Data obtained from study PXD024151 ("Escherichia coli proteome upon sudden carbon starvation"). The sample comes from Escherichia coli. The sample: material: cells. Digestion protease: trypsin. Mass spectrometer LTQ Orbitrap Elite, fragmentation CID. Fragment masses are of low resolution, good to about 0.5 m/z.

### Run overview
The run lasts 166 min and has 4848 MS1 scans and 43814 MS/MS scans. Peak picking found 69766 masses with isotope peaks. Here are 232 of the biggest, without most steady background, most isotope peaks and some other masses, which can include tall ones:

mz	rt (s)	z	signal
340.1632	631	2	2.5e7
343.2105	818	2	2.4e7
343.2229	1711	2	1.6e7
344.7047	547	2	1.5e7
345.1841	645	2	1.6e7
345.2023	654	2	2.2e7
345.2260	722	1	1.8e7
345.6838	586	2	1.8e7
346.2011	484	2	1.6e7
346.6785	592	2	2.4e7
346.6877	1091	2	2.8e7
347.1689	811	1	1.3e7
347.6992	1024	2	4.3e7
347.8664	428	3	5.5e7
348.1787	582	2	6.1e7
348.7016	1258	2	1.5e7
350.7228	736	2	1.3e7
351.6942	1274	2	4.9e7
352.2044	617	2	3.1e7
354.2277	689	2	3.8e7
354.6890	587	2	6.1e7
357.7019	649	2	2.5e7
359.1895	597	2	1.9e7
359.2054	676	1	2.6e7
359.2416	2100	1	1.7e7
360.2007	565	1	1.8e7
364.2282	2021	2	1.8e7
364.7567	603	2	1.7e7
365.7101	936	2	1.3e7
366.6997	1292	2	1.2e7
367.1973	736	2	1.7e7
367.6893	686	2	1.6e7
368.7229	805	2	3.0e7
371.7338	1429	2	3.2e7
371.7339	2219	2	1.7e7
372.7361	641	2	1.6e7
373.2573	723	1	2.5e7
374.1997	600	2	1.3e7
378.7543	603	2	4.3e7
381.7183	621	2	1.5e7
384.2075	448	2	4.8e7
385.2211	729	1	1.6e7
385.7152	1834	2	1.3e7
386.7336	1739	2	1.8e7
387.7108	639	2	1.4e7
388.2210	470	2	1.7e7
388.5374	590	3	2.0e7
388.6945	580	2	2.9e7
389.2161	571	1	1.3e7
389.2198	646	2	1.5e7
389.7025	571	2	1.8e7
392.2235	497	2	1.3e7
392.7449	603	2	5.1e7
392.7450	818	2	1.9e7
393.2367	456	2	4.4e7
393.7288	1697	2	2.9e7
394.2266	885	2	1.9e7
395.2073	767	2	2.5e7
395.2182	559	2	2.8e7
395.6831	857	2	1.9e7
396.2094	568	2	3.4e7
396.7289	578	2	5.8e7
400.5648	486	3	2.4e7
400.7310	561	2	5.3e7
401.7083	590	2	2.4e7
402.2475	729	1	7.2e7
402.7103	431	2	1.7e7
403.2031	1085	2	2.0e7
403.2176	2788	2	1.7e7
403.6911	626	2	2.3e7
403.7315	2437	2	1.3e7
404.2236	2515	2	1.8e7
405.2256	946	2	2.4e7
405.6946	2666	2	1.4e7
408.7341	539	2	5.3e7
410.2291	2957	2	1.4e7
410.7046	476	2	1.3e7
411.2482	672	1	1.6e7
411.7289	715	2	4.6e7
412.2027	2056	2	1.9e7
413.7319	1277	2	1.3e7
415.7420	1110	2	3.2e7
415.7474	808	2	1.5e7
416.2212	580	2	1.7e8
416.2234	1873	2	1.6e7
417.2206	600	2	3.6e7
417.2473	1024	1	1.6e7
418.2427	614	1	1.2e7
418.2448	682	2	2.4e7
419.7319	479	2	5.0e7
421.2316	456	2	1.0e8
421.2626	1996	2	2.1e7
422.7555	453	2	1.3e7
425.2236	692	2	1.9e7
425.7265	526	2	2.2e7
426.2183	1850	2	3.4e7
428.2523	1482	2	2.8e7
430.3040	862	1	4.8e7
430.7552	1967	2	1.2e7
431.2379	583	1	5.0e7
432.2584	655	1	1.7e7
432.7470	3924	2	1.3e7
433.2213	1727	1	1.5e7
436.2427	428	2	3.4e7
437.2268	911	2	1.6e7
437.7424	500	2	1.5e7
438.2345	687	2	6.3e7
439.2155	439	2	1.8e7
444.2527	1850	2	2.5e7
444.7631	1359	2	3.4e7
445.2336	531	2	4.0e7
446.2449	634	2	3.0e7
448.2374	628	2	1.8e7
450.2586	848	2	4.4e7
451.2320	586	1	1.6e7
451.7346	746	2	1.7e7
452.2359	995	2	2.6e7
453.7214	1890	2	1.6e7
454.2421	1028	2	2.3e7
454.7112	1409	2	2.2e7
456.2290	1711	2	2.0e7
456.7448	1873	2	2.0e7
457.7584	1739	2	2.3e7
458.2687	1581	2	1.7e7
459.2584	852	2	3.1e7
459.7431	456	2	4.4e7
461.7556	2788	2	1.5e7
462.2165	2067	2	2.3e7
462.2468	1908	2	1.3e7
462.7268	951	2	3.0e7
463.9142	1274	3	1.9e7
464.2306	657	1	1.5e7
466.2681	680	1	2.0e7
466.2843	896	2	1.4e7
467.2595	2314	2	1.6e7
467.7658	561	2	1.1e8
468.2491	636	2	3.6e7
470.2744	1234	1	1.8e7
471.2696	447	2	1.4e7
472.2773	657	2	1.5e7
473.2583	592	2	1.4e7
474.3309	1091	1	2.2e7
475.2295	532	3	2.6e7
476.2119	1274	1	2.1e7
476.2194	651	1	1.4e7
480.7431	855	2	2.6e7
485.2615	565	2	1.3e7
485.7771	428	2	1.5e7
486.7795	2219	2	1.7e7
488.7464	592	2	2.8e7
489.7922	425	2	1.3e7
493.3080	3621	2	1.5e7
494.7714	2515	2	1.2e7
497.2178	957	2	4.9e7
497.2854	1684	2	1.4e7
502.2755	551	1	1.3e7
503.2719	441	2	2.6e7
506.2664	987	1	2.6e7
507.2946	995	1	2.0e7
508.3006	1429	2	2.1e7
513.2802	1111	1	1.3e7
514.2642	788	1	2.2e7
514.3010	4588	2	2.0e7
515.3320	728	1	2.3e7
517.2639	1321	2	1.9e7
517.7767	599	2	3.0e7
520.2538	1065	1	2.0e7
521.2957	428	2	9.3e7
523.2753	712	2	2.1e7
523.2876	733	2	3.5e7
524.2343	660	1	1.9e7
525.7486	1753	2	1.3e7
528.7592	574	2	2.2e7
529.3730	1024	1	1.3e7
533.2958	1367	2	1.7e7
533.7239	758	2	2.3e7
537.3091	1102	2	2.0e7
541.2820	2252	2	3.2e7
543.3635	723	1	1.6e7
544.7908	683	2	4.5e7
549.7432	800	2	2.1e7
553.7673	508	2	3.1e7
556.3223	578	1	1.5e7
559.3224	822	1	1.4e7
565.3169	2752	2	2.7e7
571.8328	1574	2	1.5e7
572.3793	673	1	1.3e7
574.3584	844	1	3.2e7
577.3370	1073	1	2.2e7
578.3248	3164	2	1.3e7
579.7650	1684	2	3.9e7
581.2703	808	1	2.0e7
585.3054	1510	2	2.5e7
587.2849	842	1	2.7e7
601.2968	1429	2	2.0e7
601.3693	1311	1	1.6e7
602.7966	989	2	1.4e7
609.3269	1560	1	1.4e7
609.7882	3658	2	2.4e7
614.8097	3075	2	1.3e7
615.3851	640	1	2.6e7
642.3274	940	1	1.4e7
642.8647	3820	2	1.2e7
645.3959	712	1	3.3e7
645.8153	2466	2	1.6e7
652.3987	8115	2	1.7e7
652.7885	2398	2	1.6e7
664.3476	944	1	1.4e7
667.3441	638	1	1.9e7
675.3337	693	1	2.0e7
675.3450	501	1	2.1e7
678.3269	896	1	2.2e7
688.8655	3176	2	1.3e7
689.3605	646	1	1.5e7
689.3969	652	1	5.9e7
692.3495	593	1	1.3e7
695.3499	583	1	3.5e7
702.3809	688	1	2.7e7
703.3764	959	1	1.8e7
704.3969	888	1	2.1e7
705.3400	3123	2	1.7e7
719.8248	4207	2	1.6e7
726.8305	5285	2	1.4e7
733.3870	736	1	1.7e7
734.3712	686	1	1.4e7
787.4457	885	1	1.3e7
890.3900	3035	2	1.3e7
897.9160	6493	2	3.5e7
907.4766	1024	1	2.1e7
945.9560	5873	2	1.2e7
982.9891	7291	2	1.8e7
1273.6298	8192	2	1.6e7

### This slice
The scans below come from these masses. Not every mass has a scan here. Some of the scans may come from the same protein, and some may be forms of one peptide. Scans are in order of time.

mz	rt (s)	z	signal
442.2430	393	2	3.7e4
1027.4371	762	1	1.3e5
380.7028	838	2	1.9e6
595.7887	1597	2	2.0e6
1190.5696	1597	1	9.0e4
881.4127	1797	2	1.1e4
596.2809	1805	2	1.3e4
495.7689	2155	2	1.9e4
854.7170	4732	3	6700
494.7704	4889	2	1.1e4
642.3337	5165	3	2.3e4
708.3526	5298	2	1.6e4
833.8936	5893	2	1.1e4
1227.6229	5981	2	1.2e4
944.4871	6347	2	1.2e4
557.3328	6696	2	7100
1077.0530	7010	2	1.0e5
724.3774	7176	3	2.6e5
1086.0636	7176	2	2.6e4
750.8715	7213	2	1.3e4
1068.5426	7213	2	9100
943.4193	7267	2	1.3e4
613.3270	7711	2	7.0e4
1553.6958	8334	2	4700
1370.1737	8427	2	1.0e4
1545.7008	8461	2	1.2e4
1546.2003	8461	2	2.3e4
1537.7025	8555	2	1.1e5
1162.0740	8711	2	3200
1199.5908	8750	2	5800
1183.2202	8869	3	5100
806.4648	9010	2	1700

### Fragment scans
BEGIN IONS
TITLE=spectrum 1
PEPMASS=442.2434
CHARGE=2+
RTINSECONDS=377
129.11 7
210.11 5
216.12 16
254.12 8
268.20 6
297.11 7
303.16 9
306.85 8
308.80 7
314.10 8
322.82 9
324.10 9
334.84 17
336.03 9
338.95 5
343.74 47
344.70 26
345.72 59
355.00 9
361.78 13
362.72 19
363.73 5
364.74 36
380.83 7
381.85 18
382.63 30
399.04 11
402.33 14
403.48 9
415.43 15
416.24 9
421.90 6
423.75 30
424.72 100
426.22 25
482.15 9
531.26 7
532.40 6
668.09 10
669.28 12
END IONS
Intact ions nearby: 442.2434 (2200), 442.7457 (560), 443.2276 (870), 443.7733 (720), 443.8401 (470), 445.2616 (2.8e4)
Fragment ions:
303.16,y2
402.33,y3
531.26,y4
334.84,y5^2
399.04,y6^2
216.12,b2
482.15,b4
129.11,y1-H2O
Rank 1: SQHEVRK 90%

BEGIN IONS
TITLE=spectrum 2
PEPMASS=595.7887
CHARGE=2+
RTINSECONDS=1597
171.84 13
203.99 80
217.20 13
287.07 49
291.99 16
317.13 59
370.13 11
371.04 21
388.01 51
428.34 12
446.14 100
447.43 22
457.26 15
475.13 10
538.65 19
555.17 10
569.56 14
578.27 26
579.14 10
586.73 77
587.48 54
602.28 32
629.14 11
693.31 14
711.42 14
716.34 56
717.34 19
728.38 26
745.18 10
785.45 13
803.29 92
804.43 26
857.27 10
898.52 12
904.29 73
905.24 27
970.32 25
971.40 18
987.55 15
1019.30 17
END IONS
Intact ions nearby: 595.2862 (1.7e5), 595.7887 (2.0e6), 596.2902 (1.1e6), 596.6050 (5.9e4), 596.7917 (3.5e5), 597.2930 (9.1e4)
Fragment ions:
203.99,y2
317.13,y3
446.14,y4
602.28,y6
716.34,y7
803.29,y8
904.29,y9
1019.30,y10
538.65,y11^2
171.84,b2
287.07,b3
388.01,b4
475.13,b5
745.18,b8
370.13,b4-H2O
371.04,b4-NH3
629.14,b7-NH3
857.27,b9-NH3
970.32,b10-NH3
586.73,p-H2O^2
717.34,y7 isotope
804.43,y8 isotope
905.24,y9 isotope
971.40,b10-NH3 isotope
Rank 1: NGDTSNGVELGK 99%

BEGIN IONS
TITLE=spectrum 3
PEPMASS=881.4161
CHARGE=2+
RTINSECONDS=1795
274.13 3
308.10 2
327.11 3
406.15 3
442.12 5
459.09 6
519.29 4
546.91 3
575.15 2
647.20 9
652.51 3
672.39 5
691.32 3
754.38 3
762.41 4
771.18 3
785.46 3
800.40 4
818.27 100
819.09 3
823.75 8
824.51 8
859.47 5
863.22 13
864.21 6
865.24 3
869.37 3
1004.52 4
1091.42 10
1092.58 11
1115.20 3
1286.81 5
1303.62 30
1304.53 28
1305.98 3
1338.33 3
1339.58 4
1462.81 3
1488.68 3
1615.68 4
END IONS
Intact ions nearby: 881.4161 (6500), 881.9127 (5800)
Fragment ions:
406.15,y3
519.29,y4
647.20,y5
762.41,y6
1004.52,y8
1091.42,y9
1303.62,y11
652.51,y11^2
1488.68,y13
823.75,y15^2
274.13,b3
459.09,b5
1615.68,b15
859.47,y7-NH3
327.11,b4-H2O
442.12,b5-NH3
869.37,b9-NH3
1339.58,b13-NH3
1304.53,y11 isotope
Rank 1: DGTANPDSQNDKLMQK 99%

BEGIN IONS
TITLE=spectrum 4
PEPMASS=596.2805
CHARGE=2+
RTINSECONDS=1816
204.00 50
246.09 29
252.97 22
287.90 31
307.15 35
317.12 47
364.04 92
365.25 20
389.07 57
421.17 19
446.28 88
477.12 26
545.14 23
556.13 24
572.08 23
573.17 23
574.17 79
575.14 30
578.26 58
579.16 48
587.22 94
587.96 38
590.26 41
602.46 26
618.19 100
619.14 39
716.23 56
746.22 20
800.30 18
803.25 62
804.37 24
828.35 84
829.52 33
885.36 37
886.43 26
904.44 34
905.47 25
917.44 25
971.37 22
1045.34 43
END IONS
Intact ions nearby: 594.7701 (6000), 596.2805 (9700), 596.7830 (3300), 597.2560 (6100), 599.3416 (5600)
Against scan 2, the neutral mass is about 0.98 Da heavier. Recurring here: scan 2's y2, y3, y4, y6, y7, y8 and y9.
Fragment ions:
204.00,y2
317.12,y3
446.28,y4
545.14,y5
602.46,y6
716.23,y7
803.25,y8
904.44,y9
287.90,b3
389.07,b4
590.26,b6
746.22,b8
1045.34,b11
572.08,b6-H2O
971.37,b10-NH3
587.22,p-H2O^2
804.37,y8 isotope
905.47,y9 isotope
Rank 1: N(+0.98)GDTSNGVELGK 95%

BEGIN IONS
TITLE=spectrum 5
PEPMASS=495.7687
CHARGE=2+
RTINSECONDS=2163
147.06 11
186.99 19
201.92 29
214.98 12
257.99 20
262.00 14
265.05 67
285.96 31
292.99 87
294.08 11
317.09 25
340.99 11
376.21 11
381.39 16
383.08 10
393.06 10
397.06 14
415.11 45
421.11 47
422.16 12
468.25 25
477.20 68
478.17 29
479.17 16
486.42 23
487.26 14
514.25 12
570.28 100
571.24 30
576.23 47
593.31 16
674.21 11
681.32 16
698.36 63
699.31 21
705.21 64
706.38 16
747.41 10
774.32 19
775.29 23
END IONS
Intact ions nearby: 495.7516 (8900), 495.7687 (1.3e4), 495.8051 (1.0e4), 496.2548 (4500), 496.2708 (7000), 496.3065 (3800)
Fragment ions:
147.06,y1
317.09,y3
570.28,y6
285.96,y6^2
698.36,y7
292.99,b2
421.11,b3
674.21,b6
681.32,y7-NH3
265.05,a2
393.06,a3
422.16,b3 isotope
571.24,y6 isotope
699.31,y7 isotope
Rank 1: YEQPGVAVK 98%

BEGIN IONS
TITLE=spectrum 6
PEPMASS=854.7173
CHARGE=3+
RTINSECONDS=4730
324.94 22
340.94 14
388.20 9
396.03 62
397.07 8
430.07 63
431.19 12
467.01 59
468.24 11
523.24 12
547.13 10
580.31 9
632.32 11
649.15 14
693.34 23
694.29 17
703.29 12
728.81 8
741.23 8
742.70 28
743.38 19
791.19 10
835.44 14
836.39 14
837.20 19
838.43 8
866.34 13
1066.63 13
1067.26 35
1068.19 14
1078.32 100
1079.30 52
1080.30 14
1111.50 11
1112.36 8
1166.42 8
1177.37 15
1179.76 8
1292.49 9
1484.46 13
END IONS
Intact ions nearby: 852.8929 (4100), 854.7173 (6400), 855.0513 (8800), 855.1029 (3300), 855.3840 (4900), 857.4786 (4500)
Fragment ions:
430.07,y4
632.32,y6
703.29,y7
866.34,y8
1078.32,y10
1177.37,y11
1292.49,y12
1111.50,y20^2
741.23,y20^3
340.94,b4
693.34,b13^2
1484.46,b14
742.70,b14^2
791.19,b15^2
1067.26,b20^2
1179.76,b22^2
1166.42,y22-H2O^2
431.19,y4 isotope
1079.30,y10 isotope
Rank 1: (-17.03)-QTGAPLGMQHEHDVPDYASDPEGK 90%

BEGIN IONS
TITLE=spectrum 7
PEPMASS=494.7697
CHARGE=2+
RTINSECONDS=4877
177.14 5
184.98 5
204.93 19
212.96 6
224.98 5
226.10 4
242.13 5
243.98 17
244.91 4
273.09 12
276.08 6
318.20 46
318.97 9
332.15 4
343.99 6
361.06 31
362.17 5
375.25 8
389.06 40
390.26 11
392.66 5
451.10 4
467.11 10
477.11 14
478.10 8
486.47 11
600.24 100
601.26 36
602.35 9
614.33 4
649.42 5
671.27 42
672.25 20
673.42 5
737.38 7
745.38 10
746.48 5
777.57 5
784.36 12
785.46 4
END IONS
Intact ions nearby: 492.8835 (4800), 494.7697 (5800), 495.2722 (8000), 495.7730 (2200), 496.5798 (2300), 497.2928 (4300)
Fragment ions:
243.98,y2
375.25,y3
600.24,y5
671.27,y6
784.36,y7
392.66,y7^2
204.93,b2
318.20,b3
389.06,b4
614.33,b6
745.38,b7
177.14,a2
601.26,y5 isotope
672.25,y6 isotope
746.48,b7 isotope
785.46,y7 isotope
Rank 1: FGLAPQMPK 99%

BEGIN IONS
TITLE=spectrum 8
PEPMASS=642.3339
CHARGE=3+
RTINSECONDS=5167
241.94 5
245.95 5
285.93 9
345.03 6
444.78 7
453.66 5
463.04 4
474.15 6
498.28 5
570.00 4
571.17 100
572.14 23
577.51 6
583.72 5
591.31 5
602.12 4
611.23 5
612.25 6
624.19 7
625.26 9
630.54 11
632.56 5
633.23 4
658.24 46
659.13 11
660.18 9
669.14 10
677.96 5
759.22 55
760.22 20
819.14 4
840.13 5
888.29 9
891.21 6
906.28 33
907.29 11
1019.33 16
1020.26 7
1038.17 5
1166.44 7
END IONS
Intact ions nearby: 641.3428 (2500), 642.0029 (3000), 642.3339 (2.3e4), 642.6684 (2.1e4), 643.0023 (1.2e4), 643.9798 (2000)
Fragment ions:
245.95,y2
345.03,y3
474.15,y4
571.17,y5
285.93,y5^2
658.24,y6
759.22,y7
611.23,y11^2
241.94,b2
819.14,b7
1166.44,b10
583.72,b10^2
677.96,b12^2
602.12,y11-H2O^2
625.26,b11-H2O^2
669.14,b12-NH3^2 or b12-H2O^2
888.29,b8-H2O or y8-H2O
1019.33,b9 or y9
572.14,y5 isotope
659.13,y6 isotope
760.22,y7 isotope
Rank 1: LKNGYQDSLFTSPEVAR 99%

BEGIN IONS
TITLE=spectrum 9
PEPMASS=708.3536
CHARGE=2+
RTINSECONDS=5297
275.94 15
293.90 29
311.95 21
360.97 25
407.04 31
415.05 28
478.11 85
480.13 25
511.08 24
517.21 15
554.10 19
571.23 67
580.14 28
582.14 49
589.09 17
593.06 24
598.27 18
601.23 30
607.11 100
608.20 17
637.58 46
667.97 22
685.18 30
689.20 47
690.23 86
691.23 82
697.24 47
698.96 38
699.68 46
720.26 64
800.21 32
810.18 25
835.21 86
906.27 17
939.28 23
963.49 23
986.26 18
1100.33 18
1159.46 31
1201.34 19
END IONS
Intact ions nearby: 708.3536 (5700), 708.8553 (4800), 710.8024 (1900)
Fragment ions:
360.97,y2
571.23,y4
685.18,y5
800.21,y6
986.26,y8
1100.33,y9
1201.34,y10
601.23,y10^2
554.10,y4-NH3
598.27,b6-H2O
698.96,p-H2O^2
Rank 1: TLTNGEDNPLWR 99%

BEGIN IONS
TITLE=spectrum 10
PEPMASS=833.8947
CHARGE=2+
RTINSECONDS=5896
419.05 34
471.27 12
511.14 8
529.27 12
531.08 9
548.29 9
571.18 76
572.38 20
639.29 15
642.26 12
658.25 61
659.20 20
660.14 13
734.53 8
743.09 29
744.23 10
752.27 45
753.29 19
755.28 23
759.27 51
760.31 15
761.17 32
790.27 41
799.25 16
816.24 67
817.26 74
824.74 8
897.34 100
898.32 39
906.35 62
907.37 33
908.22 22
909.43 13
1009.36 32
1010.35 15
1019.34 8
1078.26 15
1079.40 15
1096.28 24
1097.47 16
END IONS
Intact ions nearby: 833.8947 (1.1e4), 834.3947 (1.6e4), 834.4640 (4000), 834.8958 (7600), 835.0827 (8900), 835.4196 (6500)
Fragment ions:
571.18,y5
658.25,y6
759.27,y7
906.35,y8
1019.34,y9
761.17,b7
1009.36,b9
1096.28,b10
743.09,b7-H2O
1078.26,b10-H2O
824.74,p-H2O^2
572.38,y5 isotope
659.20,y6 isotope
744.23,b7-H2O isotope
760.31,y7 isotope
907.37,y8 isotope
1010.35,b9 isotope
1097.47,b10 isotope
Rank 1: N(-17.03)GYQDSLFTSPEVAR 30%; else NGYQ(-17.03)DSLFTSPEVAR 10%

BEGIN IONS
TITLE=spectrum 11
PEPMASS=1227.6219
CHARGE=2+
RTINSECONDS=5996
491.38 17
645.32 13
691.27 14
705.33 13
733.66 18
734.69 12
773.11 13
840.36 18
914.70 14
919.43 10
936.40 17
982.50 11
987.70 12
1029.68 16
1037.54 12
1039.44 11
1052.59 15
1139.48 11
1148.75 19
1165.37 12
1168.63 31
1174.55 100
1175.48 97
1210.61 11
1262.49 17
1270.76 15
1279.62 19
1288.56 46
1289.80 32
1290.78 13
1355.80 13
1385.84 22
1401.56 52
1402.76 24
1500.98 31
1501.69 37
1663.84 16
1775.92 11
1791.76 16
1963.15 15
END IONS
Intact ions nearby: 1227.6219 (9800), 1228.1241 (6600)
Fragment ions: no assignments
Rank 1: none found

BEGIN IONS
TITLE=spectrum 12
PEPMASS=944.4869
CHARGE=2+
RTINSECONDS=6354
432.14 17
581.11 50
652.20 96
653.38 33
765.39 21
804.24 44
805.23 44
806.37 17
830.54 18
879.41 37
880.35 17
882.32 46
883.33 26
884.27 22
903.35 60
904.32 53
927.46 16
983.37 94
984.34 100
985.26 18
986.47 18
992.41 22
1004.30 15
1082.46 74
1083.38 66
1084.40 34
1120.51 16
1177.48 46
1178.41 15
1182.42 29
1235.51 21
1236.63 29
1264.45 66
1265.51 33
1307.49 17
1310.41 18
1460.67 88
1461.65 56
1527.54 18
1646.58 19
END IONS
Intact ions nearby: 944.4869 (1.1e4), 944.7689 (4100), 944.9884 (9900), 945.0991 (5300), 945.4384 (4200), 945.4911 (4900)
Fragment ions:
581.11,y5
652.20,y6
765.39,y7
879.41,y8
992.41,y9
1120.51,y10
1177.48,y11
1264.45,y12
1460.67,y14
1646.58,y16
1236.63,b12
1307.49,b13
653.38,y6 isotope
880.35,y8 isotope
1178.41,y11 isotope
1265.51,y12 isotope
1461.65,y14 isotope
Rank 1: IQGEPVSGQLNLAGSFDR 99%

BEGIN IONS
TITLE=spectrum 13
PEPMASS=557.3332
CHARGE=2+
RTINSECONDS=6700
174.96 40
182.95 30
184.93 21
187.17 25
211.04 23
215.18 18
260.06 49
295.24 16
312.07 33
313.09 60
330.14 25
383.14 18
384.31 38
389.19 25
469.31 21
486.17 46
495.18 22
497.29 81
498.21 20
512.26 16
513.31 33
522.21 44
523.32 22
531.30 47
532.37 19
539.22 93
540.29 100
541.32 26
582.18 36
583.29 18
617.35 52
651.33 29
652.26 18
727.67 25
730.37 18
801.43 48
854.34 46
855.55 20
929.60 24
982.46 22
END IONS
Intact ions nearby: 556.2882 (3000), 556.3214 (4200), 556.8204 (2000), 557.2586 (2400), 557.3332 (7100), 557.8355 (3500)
Fragment ions:
260.06,y2
389.19,y3
617.35,y5
730.37,y6
801.43,y7
929.60,y8
522.21,y9^2
184.93,b2
313.09,b3
384.31,b4
497.29,b5
854.34,b8
982.46,b9
295.24,b3-H2O
469.31,a5
498.21,b5 isotope
Rank 1: AIQAIDIEKL 99%

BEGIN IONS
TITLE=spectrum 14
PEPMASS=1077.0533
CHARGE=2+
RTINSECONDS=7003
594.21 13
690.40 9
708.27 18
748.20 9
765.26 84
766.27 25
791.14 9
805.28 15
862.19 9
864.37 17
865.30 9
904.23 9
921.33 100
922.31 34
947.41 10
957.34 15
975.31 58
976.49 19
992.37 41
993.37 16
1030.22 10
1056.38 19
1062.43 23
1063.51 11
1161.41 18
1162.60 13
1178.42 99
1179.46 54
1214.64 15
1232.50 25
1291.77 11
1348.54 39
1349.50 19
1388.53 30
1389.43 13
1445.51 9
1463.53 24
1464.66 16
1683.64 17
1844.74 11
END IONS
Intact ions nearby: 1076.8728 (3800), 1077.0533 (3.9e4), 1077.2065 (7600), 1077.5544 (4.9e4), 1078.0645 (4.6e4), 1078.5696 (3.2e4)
Fragment ions:
594.21,y5
708.27,y6
765.26,y7
864.37,y8
921.33,y9
992.37,y10
1178.42,y12
1348.54,y14
1463.53,y15
1683.64,y17
805.28,b8
862.19,b9
975.31,b10
1161.41,b12
1232.50,b13
1388.53,b15
1445.51,b16
748.20,y7-NH3
904.23,y9-NH3
1062.43,y11-NH3
957.34,b10-H2O
1056.38,b11-H2O
947.41,a10
766.27,y7 isotope
865.30,y8 isotope
922.31,y9 isotope
976.49,b10 isotope
993.37,y10 isotope
1063.51,y11-NH3 isotope
1162.60,b12 isotope
1179.46,y12 isotope
1349.50,y14 isotope
1389.43,b15 isotope
1464.66,y15 isotope
Rank 1: ALVDAGYDGIVSAGVGNGNLYK 99%

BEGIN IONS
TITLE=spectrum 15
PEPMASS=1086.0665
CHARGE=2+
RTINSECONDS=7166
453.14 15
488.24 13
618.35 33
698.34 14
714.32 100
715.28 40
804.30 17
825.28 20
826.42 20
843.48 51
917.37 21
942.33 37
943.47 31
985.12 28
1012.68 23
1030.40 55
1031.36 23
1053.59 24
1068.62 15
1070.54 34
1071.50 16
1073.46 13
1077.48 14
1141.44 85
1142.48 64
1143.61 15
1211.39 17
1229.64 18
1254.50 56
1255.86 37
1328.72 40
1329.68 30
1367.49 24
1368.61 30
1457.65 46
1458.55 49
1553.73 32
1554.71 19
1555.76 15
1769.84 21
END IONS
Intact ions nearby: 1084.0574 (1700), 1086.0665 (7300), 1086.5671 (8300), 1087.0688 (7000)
Fragment ions:
488.24,y4
714.32,y6
843.48,y7
942.33,y8
1070.54,y9
1141.44,y10
1254.50,y11
1367.49,y12
1553.73,y14
1769.84,y16
985.12,y18^2
618.35,b6
804.30,b8
917.37,b9
1030.40,b10
1229.64,b12
1328.72,b13
1457.65,b14
825.28,y7-H2O
826.42,y7-NH3
1053.59,y9-NH3
1211.39,b12-H2O
1073.46,a11
715.28,y6 isotope
1031.36,b10 isotope
1071.50,y9 isotope
1142.48,y10 isotope
1329.68,b13 isotope
1458.55,b14 isotope
Rank 1: SDKASEGELLAQVEPEDLIK 99%

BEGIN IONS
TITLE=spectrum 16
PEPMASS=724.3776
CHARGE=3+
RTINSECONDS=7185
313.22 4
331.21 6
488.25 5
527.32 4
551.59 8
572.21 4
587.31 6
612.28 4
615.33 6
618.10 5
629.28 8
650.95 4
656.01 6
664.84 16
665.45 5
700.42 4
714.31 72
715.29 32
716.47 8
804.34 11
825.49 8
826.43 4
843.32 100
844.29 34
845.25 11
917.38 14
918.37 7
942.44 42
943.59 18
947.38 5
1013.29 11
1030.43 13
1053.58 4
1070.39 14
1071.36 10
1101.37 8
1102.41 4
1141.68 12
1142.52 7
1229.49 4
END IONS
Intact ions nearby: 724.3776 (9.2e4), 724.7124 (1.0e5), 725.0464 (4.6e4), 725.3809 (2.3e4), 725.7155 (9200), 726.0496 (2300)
The same neutral mass as scan 15, at another charge and at about the same time. The peaks in common include that scan's b10, b12, y4, y6, y7, y8, y9 and y10.
Fragment ions:
488.25,y4
714.31,y6
843.32,y7
942.44,y8
1070.39,y9
1141.68,y10
331.21,b3
618.10,b6
804.34,b8
917.38,b9
1030.43,b10
1101.37,b11
551.59,b11^2
1229.49,b12
615.33,b12^2
664.84,b13^2
1013.29,b19^2
825.49,y7-H2O
1053.58,y9-NH3
313.22,b3-H2O
656.01,b13-H2O^2
947.38,b18-H2O^2
715.29,y6 isotope
844.29,y7 isotope
918.37,b9 isotope
943.59,y8 isotope
1071.36,y9 isotope
1102.41,b11 isotope
1142.52,y10 isotope
Rank 1: SDKASEGELLAQVEPEDLIK 99%

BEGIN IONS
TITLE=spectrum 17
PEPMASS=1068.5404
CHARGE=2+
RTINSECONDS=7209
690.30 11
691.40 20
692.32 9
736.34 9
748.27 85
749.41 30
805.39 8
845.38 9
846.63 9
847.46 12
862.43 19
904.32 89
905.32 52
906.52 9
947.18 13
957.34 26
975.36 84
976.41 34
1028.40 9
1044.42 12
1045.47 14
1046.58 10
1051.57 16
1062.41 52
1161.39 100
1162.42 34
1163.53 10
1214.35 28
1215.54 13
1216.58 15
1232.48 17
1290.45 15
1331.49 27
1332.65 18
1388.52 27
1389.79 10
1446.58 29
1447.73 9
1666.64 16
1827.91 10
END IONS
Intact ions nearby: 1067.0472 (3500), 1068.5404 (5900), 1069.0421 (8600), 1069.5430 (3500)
Fragment ions:
691.40,y6
748.27,y7
847.46,y8
904.32,y9
1062.41,y11
1161.39,y12
1331.49,y14
1446.58,y15
1666.64,y17
690.30,b7
862.43,b9
1232.48,b13
1388.52,b15
1044.42,y11-H2O
805.39,b8 or y16^2
957.34,b10-H2O or y10-H2O
975.36,y10 or b10
692.32,y6 isotope
749.41,y7 isotope
905.32,y9 isotope
1162.42,y12 isotope
1332.65,y14 isotope
1447.73,y15 isotope
Rank 1: ALVDAGYDGIVSAGVGNGN(-17.03)LYK 35%; else ALVDAGYDGIVSAGVGN(-17.03)GNLYK 35%

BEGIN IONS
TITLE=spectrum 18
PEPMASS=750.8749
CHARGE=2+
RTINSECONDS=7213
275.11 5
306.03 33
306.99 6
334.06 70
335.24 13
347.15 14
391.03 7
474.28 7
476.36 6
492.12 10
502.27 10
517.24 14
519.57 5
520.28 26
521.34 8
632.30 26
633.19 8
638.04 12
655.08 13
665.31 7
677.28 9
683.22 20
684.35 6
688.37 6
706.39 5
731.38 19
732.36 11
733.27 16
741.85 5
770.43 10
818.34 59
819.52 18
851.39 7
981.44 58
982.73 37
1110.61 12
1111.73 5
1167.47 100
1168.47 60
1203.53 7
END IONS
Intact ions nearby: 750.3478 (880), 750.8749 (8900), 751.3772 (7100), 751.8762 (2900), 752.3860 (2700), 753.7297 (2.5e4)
Fragment ions:
347.15,y3
517.24,y5
632.30,y6
731.38,y7
818.34,y8
981.44,y9
1110.61,y10
1167.47,y11
677.28,y12^2
334.06,b2
391.03,b3
520.28,b4
683.22,b5
770.43,b6
502.27,b4-H2O
665.31,b5-H2O
851.39,b7-H2O
306.03,a2
492.12,a4
741.85,p-H2O^2
521.34,b4 isotope
633.19,y6 isotope
684.35,b5 isotope
732.36,y7 isotope
819.52,y8 isotope
1111.73,y10 isotope
1168.47,y11 isotope
Rank 1: FWGEYSVDGLTVK 99%

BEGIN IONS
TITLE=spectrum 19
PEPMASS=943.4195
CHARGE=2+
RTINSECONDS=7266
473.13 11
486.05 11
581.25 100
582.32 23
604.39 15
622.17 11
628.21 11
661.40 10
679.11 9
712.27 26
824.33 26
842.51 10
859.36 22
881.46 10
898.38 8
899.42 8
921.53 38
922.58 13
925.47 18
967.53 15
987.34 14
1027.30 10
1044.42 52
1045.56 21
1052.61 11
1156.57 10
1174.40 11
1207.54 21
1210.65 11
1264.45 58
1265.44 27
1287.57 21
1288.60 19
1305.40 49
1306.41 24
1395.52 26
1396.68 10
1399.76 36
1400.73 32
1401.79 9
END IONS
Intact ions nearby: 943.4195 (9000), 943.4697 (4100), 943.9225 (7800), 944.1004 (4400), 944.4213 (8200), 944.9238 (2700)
Fragment ions:
581.25,y5
712.27,y6
859.36,y7
987.34,y8
1044.42,y9
1207.54,y10
604.39,y10^2
1264.45,y11
1395.52,y12
622.17,b7
679.11,b8
899.42,b10
1027.30,b11
1174.40,b12
1305.40,b13
473.13,b6-H2O
824.33,b9-H2O
582.32,y5 isotope
1045.56,y9 isotope
1265.44,y11 isotope
1306.41,b13 isotope
1396.68,y12 isotope
Rank 1: GSFAGAMGYGQFMPSSYK 90%

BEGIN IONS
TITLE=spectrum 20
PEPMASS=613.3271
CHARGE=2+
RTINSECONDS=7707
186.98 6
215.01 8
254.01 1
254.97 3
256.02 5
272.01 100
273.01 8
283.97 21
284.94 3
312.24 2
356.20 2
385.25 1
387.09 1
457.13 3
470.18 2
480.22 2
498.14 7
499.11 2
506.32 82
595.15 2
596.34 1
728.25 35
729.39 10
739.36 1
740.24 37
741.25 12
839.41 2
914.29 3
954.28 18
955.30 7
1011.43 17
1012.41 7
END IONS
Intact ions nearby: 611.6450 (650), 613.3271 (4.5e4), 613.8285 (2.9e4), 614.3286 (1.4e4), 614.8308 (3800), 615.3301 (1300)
Fragment ions:
272.01,y2
387.09,y3
728.25,y6
914.29,y7
1011.43,y8
506.32,y8^2
215.01,b2
312.24,b3
498.14,b4
595.15,b5
839.41,b7
954.28,b8
254.01,y2-H2O
254.97,y2-NH3
480.22,b4-H2O
186.98,a2
283.97,a3
470.18,a4
499.11,b4 isotope
729.39,y6 isotope
955.30,b8 isotope
1012.41,y8 isotope
Rank 1: TLPWPMLDPR 99%

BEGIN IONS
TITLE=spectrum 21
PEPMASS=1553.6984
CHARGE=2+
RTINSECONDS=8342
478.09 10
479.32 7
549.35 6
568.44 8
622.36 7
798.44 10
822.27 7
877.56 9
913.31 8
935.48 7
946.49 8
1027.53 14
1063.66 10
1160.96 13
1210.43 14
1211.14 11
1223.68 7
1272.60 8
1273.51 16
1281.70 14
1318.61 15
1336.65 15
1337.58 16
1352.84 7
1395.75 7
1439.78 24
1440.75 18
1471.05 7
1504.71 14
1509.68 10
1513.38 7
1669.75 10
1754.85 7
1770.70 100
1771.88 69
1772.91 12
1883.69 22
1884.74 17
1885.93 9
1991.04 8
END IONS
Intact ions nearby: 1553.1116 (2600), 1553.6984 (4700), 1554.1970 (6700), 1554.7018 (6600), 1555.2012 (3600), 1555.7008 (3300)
Fragment ions:
478.09,y4
549.35,y5
1063.66,y10
1210.43,y11
1281.70,y12
1352.84,y13
1439.78,y14
1669.75,y16
1770.70,y17
1883.69,y18
568.44,b5
913.31,b8
1027.53,b9
1223.68,b11
1336.65,b12
1754.85,b16
1318.61,b12-H2O
1440.75,y14 isotope
1771.88,y17 isotope
1884.74,y18 isotope
Rank 1: M(+15.99)GTM(+15.99)DPTFNPVITDDSAAFSEQAVAAMEK 90%

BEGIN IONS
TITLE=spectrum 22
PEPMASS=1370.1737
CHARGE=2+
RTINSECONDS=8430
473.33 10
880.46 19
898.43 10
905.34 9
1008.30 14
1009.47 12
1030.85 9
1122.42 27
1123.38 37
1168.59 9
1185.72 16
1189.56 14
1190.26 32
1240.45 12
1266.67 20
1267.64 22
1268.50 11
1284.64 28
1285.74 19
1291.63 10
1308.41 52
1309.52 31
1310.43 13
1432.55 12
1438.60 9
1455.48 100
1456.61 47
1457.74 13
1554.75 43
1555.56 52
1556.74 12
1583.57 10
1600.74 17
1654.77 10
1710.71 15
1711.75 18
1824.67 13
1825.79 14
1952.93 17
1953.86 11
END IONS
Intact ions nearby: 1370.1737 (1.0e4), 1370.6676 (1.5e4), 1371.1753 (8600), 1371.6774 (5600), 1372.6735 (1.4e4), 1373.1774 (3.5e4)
Fragment ions:
473.33,y4
880.46,y7
1008.30,y8
1122.42,y9
1308.41,y10
1455.48,y11
1554.75,y12
1710.71,y14
1824.67,y15
1952.93,y16
1189.56,y20^2
1240.45,y21^2
1185.72,b11
1284.64,b12
1291.63,y10-NH3
1438.60,y11-NH3
898.43,b8-NH3
1168.59,b11-NH3
1266.67,b12-H2O
1267.64,b12-NH3
1600.74,b14-NH3
1268.50,b12-NH3 isotope
1285.74,b12 isotope
1309.52,y10 isotope
1456.61,y11 isotope
1711.75,y14 isotope
1825.79,y15 isotope
1953.86,y16 isotope
Rank 1: FITPDNVQNGVVFWNQYEDALNR 99%

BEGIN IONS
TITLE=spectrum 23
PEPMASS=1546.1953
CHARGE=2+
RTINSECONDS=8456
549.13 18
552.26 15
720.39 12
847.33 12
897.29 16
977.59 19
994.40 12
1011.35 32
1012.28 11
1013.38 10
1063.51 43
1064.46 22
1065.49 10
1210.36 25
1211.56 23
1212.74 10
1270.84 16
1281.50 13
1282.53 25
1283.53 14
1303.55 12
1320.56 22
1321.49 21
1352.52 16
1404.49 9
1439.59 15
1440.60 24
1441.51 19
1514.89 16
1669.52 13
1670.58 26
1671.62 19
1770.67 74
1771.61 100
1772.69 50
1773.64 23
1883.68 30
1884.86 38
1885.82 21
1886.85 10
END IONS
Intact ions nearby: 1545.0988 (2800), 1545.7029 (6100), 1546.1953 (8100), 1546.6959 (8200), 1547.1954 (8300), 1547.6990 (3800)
Fragment ions:
549.13,y5
847.33,y8
1063.51,y10
1210.36,y11
1281.50,y12
1352.52,y13
1439.59,y14
720.39,y14^2
1669.52,y16
1770.67,y17
1883.68,y18
552.26,b5
897.29,b8
1012.28,b9
1321.49,b12
994.40,b9-H2O
1303.55,b12-H2O
1404.49,b13-H2O
1064.46,y10 isotope
1211.56,y11 isotope
1771.61,y17 isotope
1884.86,y18 isotope
Rank 1: M(+15.99)GTMDPTFN(+0.98)PVITDDSAAFSEQAVAAMEK 30%; else MGTM(+15.99)DPTFN(+0.98)PVITDDSAAFSEQAVAAMEK 25%; else M(+15.99)GTMDPTFNPVITDDSAAFSEQAVAAMEK selected as M+1 15%

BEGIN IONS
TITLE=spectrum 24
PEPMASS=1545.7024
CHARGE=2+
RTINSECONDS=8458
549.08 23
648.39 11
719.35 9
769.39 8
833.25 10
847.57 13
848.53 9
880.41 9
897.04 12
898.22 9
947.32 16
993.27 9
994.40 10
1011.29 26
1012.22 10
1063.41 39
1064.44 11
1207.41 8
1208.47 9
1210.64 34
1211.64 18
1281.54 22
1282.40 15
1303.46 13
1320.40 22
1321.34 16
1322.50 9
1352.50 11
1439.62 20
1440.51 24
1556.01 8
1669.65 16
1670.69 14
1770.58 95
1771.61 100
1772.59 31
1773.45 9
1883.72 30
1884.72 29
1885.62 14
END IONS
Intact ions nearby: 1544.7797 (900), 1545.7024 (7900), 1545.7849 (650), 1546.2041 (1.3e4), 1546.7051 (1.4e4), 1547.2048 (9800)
Against scan 21, this peptide measures about 15.99 Da lighter. Shared peaks include that scan's y10, y11, y12, y13, y14, y16, y17 and y18. Moved by the same mass: that scan's b8 to 897.04, b9 to 1011.29, b11 to 1207.41, b12 to 1320.40.
Fragment ions:
549.08,y5
648.39,y6
719.35,y7
847.57,y8
1063.41,y10
1210.64,y11
1281.54,y12
1352.50,y13
1439.62,y14
1669.65,y16
1770.58,y17
1883.72,y18
897.04,b8
1011.29,b9
1207.41,b11
1320.40,b12
993.27,b9-H2O
994.40,b9-NH3
1303.46,b12-NH3
848.53,y8 isotope
1012.22,b9 isotope
1064.44,y10 isotope
1211.64,y11 isotope
1282.40,y12 isotope
1321.34,b12 isotope
1670.69,y16 isotope
1771.61,y17 isotope
1884.72,y18 isotope
Rank 1: MGTM(+15.99)DPTFNPVITDDSAAFSEQAVAAMEK 75%; else M(+15.99)GTMDPTFNPVITDDSAAFSEQAVAAMEK 25%

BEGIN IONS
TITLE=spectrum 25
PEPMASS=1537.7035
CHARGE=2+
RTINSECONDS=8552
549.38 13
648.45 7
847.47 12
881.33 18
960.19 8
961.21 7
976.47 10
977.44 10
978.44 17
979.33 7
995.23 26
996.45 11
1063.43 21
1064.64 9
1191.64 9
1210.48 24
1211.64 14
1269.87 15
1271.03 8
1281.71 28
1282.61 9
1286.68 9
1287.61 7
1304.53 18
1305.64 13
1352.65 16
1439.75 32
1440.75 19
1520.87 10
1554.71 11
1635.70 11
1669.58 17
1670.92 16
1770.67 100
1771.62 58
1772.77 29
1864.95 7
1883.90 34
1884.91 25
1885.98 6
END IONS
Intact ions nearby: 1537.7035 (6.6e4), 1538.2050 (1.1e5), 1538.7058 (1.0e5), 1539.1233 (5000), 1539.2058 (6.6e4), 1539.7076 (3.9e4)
Compared with scan 21, the neutral mass is about 31.99 Da lighter. Recurring here: that scan's y10, y11, y12, y13, y14, y16, y17 and y18. Moved by the same mass: that scan's b8 to 881.33, b9 to 995.23, b11 to 1191.64, b12 to 1304.53.
Fragment ions:
549.38,y5
648.45,y6
847.47,y8
976.47,y9
1063.43,y10
1210.48,y11
1281.71,y12
1352.65,y13
1439.75,y14
1554.71,y15
1669.58,y16
1770.67,y17
1883.90,y18
881.33,b8
995.23,b9
1191.64,b11
1304.53,b12
1520.87,b14
1635.70,b15
1864.95,b18
978.44,b9-NH3
1286.68,b12-H2O
979.33,b9-NH3 isotope
1211.64,y11 isotope
1282.61,y12 isotope
1305.64,b12 isotope
1440.75,y14 isotope
1771.62,y17 isotope
1884.91,y18 isotope
Rank 1: MGTMDPTFNPVITDDSAAFSEQAVAAMEK 99%

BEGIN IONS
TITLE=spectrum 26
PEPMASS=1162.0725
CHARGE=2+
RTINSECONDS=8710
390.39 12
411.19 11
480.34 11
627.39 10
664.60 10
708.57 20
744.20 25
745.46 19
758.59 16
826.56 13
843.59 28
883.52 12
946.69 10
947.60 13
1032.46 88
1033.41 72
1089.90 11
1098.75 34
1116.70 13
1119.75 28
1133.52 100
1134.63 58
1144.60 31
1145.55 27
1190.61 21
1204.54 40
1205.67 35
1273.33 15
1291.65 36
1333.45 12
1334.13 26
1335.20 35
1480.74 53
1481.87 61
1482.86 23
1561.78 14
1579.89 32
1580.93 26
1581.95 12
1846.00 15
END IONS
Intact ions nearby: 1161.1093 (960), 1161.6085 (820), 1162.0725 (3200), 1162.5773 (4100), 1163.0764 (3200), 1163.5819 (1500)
Fragment ions:
708.57,y6
1032.46,y9
1133.52,y10
1204.54,y11
1333.45,y12
1480.74,y13
1579.89,y14
744.20,b7
843.59,b8
1119.75,b10
1190.61,b11
1291.65,b12
1116.70,y10-NH3
1561.78,y14-H2O
627.39,b6-H2O
1846.00,b17-H2O
1033.41,y9 isotope
1134.63,y10 isotope
1205.67,y11 isotope
1481.87,y13 isotope
1580.93,y14 isotope
Rank 1: MDVSPDVVFEATPNLFTLDGR 90%

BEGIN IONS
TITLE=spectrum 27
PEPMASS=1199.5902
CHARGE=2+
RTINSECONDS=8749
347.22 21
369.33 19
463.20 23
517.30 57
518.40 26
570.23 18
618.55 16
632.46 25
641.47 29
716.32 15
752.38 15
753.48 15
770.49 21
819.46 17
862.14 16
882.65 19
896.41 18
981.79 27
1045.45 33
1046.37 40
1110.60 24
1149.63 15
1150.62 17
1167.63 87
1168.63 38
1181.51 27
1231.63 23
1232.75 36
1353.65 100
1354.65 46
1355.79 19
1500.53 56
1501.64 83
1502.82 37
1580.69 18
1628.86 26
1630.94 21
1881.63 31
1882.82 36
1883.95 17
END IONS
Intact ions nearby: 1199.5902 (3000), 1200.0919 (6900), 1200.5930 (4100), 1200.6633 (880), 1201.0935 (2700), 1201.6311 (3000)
Relative to scan 18, the neutral mass is about 897.43 Da heavier. Shared peaks include that scan's y3, y5, y6, y9, y10 and y11. Moved by the same mass: scan 18's b2 to 1231.63 (b10 here), b5 to 1580.69 (b13 here), y7 to 1628.86 (y14 here).
Fragment ions:
347.22,y3
517.30,y5
632.46,y6
981.79,y9
1110.60,y10
1167.63,y11
1353.65,y12
1500.53,y13
1628.86,y14
1046.37,y18^2
570.23,b5
641.47,b6
770.49,b7
1045.45,b9
1231.63,b10
1580.69,b13
1881.63,b16
1149.63,y11-H2O
1150.62,y11-NH3
752.38,b7-H2O
753.48,b7-NH3
518.40,y5 isotope
1168.63,y11 isotope
1354.65,y12 isotope
1882.82,b16 isotope
Rank 1: (-17.03)-QPVFDAEKFWGEYSVDGLTVK 99%

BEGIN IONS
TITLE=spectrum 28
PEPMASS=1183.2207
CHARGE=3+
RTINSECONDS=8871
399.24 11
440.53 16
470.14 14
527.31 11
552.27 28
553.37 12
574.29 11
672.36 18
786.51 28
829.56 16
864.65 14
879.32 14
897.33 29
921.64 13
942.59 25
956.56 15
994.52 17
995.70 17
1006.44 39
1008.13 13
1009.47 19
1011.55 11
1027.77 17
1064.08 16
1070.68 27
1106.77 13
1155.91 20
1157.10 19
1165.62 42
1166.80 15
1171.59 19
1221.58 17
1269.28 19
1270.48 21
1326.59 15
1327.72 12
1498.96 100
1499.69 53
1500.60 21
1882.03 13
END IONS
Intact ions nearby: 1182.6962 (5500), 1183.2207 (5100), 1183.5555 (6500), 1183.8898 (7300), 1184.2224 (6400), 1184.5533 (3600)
Fragment ions:
864.65,y7
1064.08,y20^2
1269.28,y24^2
1326.59,y25^2
1498.96,y28^2
552.27,b5
897.33,b8
1011.55,b9
879.32,b8-H2O
1006.44,y9 or y19^2
553.37,b5 isotope
Rank 1: MGTM(+15.99)DPTFNPVITDDSAAFSEQAVAAMEKELSK 30%; else M(+15.99)GTMDPTFNPVITDDSAAFSEQAVAAMEKELSK 30%

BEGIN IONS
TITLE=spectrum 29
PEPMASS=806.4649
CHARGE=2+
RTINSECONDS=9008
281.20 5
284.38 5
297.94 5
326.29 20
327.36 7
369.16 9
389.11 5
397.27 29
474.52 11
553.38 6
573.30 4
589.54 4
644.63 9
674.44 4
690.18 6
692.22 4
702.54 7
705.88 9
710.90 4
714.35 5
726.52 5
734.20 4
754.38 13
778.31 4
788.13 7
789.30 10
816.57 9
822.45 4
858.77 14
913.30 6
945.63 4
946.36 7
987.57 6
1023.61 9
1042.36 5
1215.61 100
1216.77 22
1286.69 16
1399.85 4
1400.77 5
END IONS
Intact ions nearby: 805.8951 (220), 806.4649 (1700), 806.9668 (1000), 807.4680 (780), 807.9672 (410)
Fragment ions:
474.52,y4
589.54,y5
702.54,y6
987.57,y9
1215.61,y11
1286.69,y12
1399.85,y13
326.29,b3
397.27,b4
754.38,b7
1023.61,b10
726.52,a7
369.16,a4 or y3-H2O
1216.77,y11 isotope
Rank 1: VLLAPMEGVLDSLVR 99%

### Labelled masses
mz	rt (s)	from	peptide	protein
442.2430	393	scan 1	SQHEVRK	clpX
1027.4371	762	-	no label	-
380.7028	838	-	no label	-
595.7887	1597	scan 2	NGDTSNGVELGK	clpX
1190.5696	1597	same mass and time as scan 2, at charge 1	NGDTSNGVELGK	clpX
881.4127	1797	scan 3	DGTANPDSQNDKLMQK	efeB
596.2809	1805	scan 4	N(+0.98)GDTSNGVELGK	clpX
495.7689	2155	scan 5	YEQPGVAVK	tamB
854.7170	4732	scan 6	(-17.03)-QTGAPLGMQHEHDVPDYASDPEGK	efeB
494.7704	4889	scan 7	FGLAPQMPK	efeB
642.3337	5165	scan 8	LKNGYQDSLFTSPEVAR	agp
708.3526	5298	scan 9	TLTNGEDNPLWR	fhuF
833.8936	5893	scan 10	N(-17.03)GYQDSLFTSPEVAR (only a guess)	agp, if the peptide is right
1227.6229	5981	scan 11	no label	-
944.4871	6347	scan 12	IQGEPVSGQLNLAGSFDR	tamB
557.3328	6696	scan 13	AIQAIDIEKL	dusC
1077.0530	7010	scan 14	ALVDAGYDGIVSAGVGNGNLYK	ansB
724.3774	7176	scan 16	SDKASEGELLAQVEPEDLIK	clpX
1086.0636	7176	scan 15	SDKASEGELLAQVEPEDLIK	clpX
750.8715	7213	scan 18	FWGEYSVDGLTVK	rsmC
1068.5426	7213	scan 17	ALVDAGYDGIVSAGVGNGN(-17.03)LYK (only a guess)	ansB, if the peptide is right
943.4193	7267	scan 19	GSFAGAMGYGQFMPSSYK	mltB
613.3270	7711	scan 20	TLPWPMLDPR	trmJ
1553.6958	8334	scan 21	M(+15.99)GTM(+15.99)DPTFNPVITDDSAAFSEQAVAAMEK	agp
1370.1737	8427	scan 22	FITPDNVQNGVVFWNQYEDALNR	mltB
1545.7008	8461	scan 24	MGTM(+15.99)DPTFNPVITDDSAAFSEQAVAAMEK (site uncertain)	agp
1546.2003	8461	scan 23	M(+15.99)GTMDPTFN(+0.98)PVITDDSAAFSEQAVAAMEK (only a guess)	agp, if the peptide is right
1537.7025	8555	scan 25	MGTMDPTFNPVITDDSAAFSEQAVAAMEK	agp
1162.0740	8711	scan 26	MDVSPDVVFEATPNLFTLDGR	tamB
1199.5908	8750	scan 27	(-17.03)-QPVFDAEKFWGEYSVDGLTVK	rsmC
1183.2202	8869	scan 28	MGTM(+15.99)DPTFNPVITDDSAAFSEQAVAAMEKELSK (only a guess)	agp, if the peptide is right
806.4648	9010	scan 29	VLLAPMEGVLDSLVR	dusC

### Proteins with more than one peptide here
- Scans 1, 2, 4, 15 and 16: 3 peptides of ATP-dependent Clp protease ATP-binding subunit ClpX (clpX, P0A6H3). These scans cover residues 21-27, 101-112 and 278-297 of its 424 residues.
- Scans 3, 6 and 7: 3 peptides of Deferrochelatase (efeB, P31545). These scans cover residues 147-155, 235-250 and 299-322 of its 423 residues.
- Scans 5, 12 and 26: 3 peptides of Translocation and assembly module subunit TamB (tamB, P39321). These scans cover residues 65-73, 644-661 and 963-983 of its 1259 residues.
- Scans 8, 21, 24 and 25: 2 peptides of Glucose-1-phosphatase (agp, P19926). These scans cover residues 142-170 and 265-281 of its 413 residues. Scans 10, 23 and 28 may belong here too.
- Scans 13 and 29: 2 peptides of tRNA-dihydrouridine(16) synthase (dusC, P33371). These scans cover residues 3-17 and 306-315 of its 315 residues.
- Scans 18 and 27: 2 peptides of Ribosomal RNA small subunit methyltransferase C (rsmC, P39406). These scans cover residues 150-170 of its 343 residues.
- Scans 19 and 22: 2 peptides of Membrane-bound lytic murein transglycosylase B (mltB, P41052). These scans cover residues 121-143 and 215-232 of its 361 residues.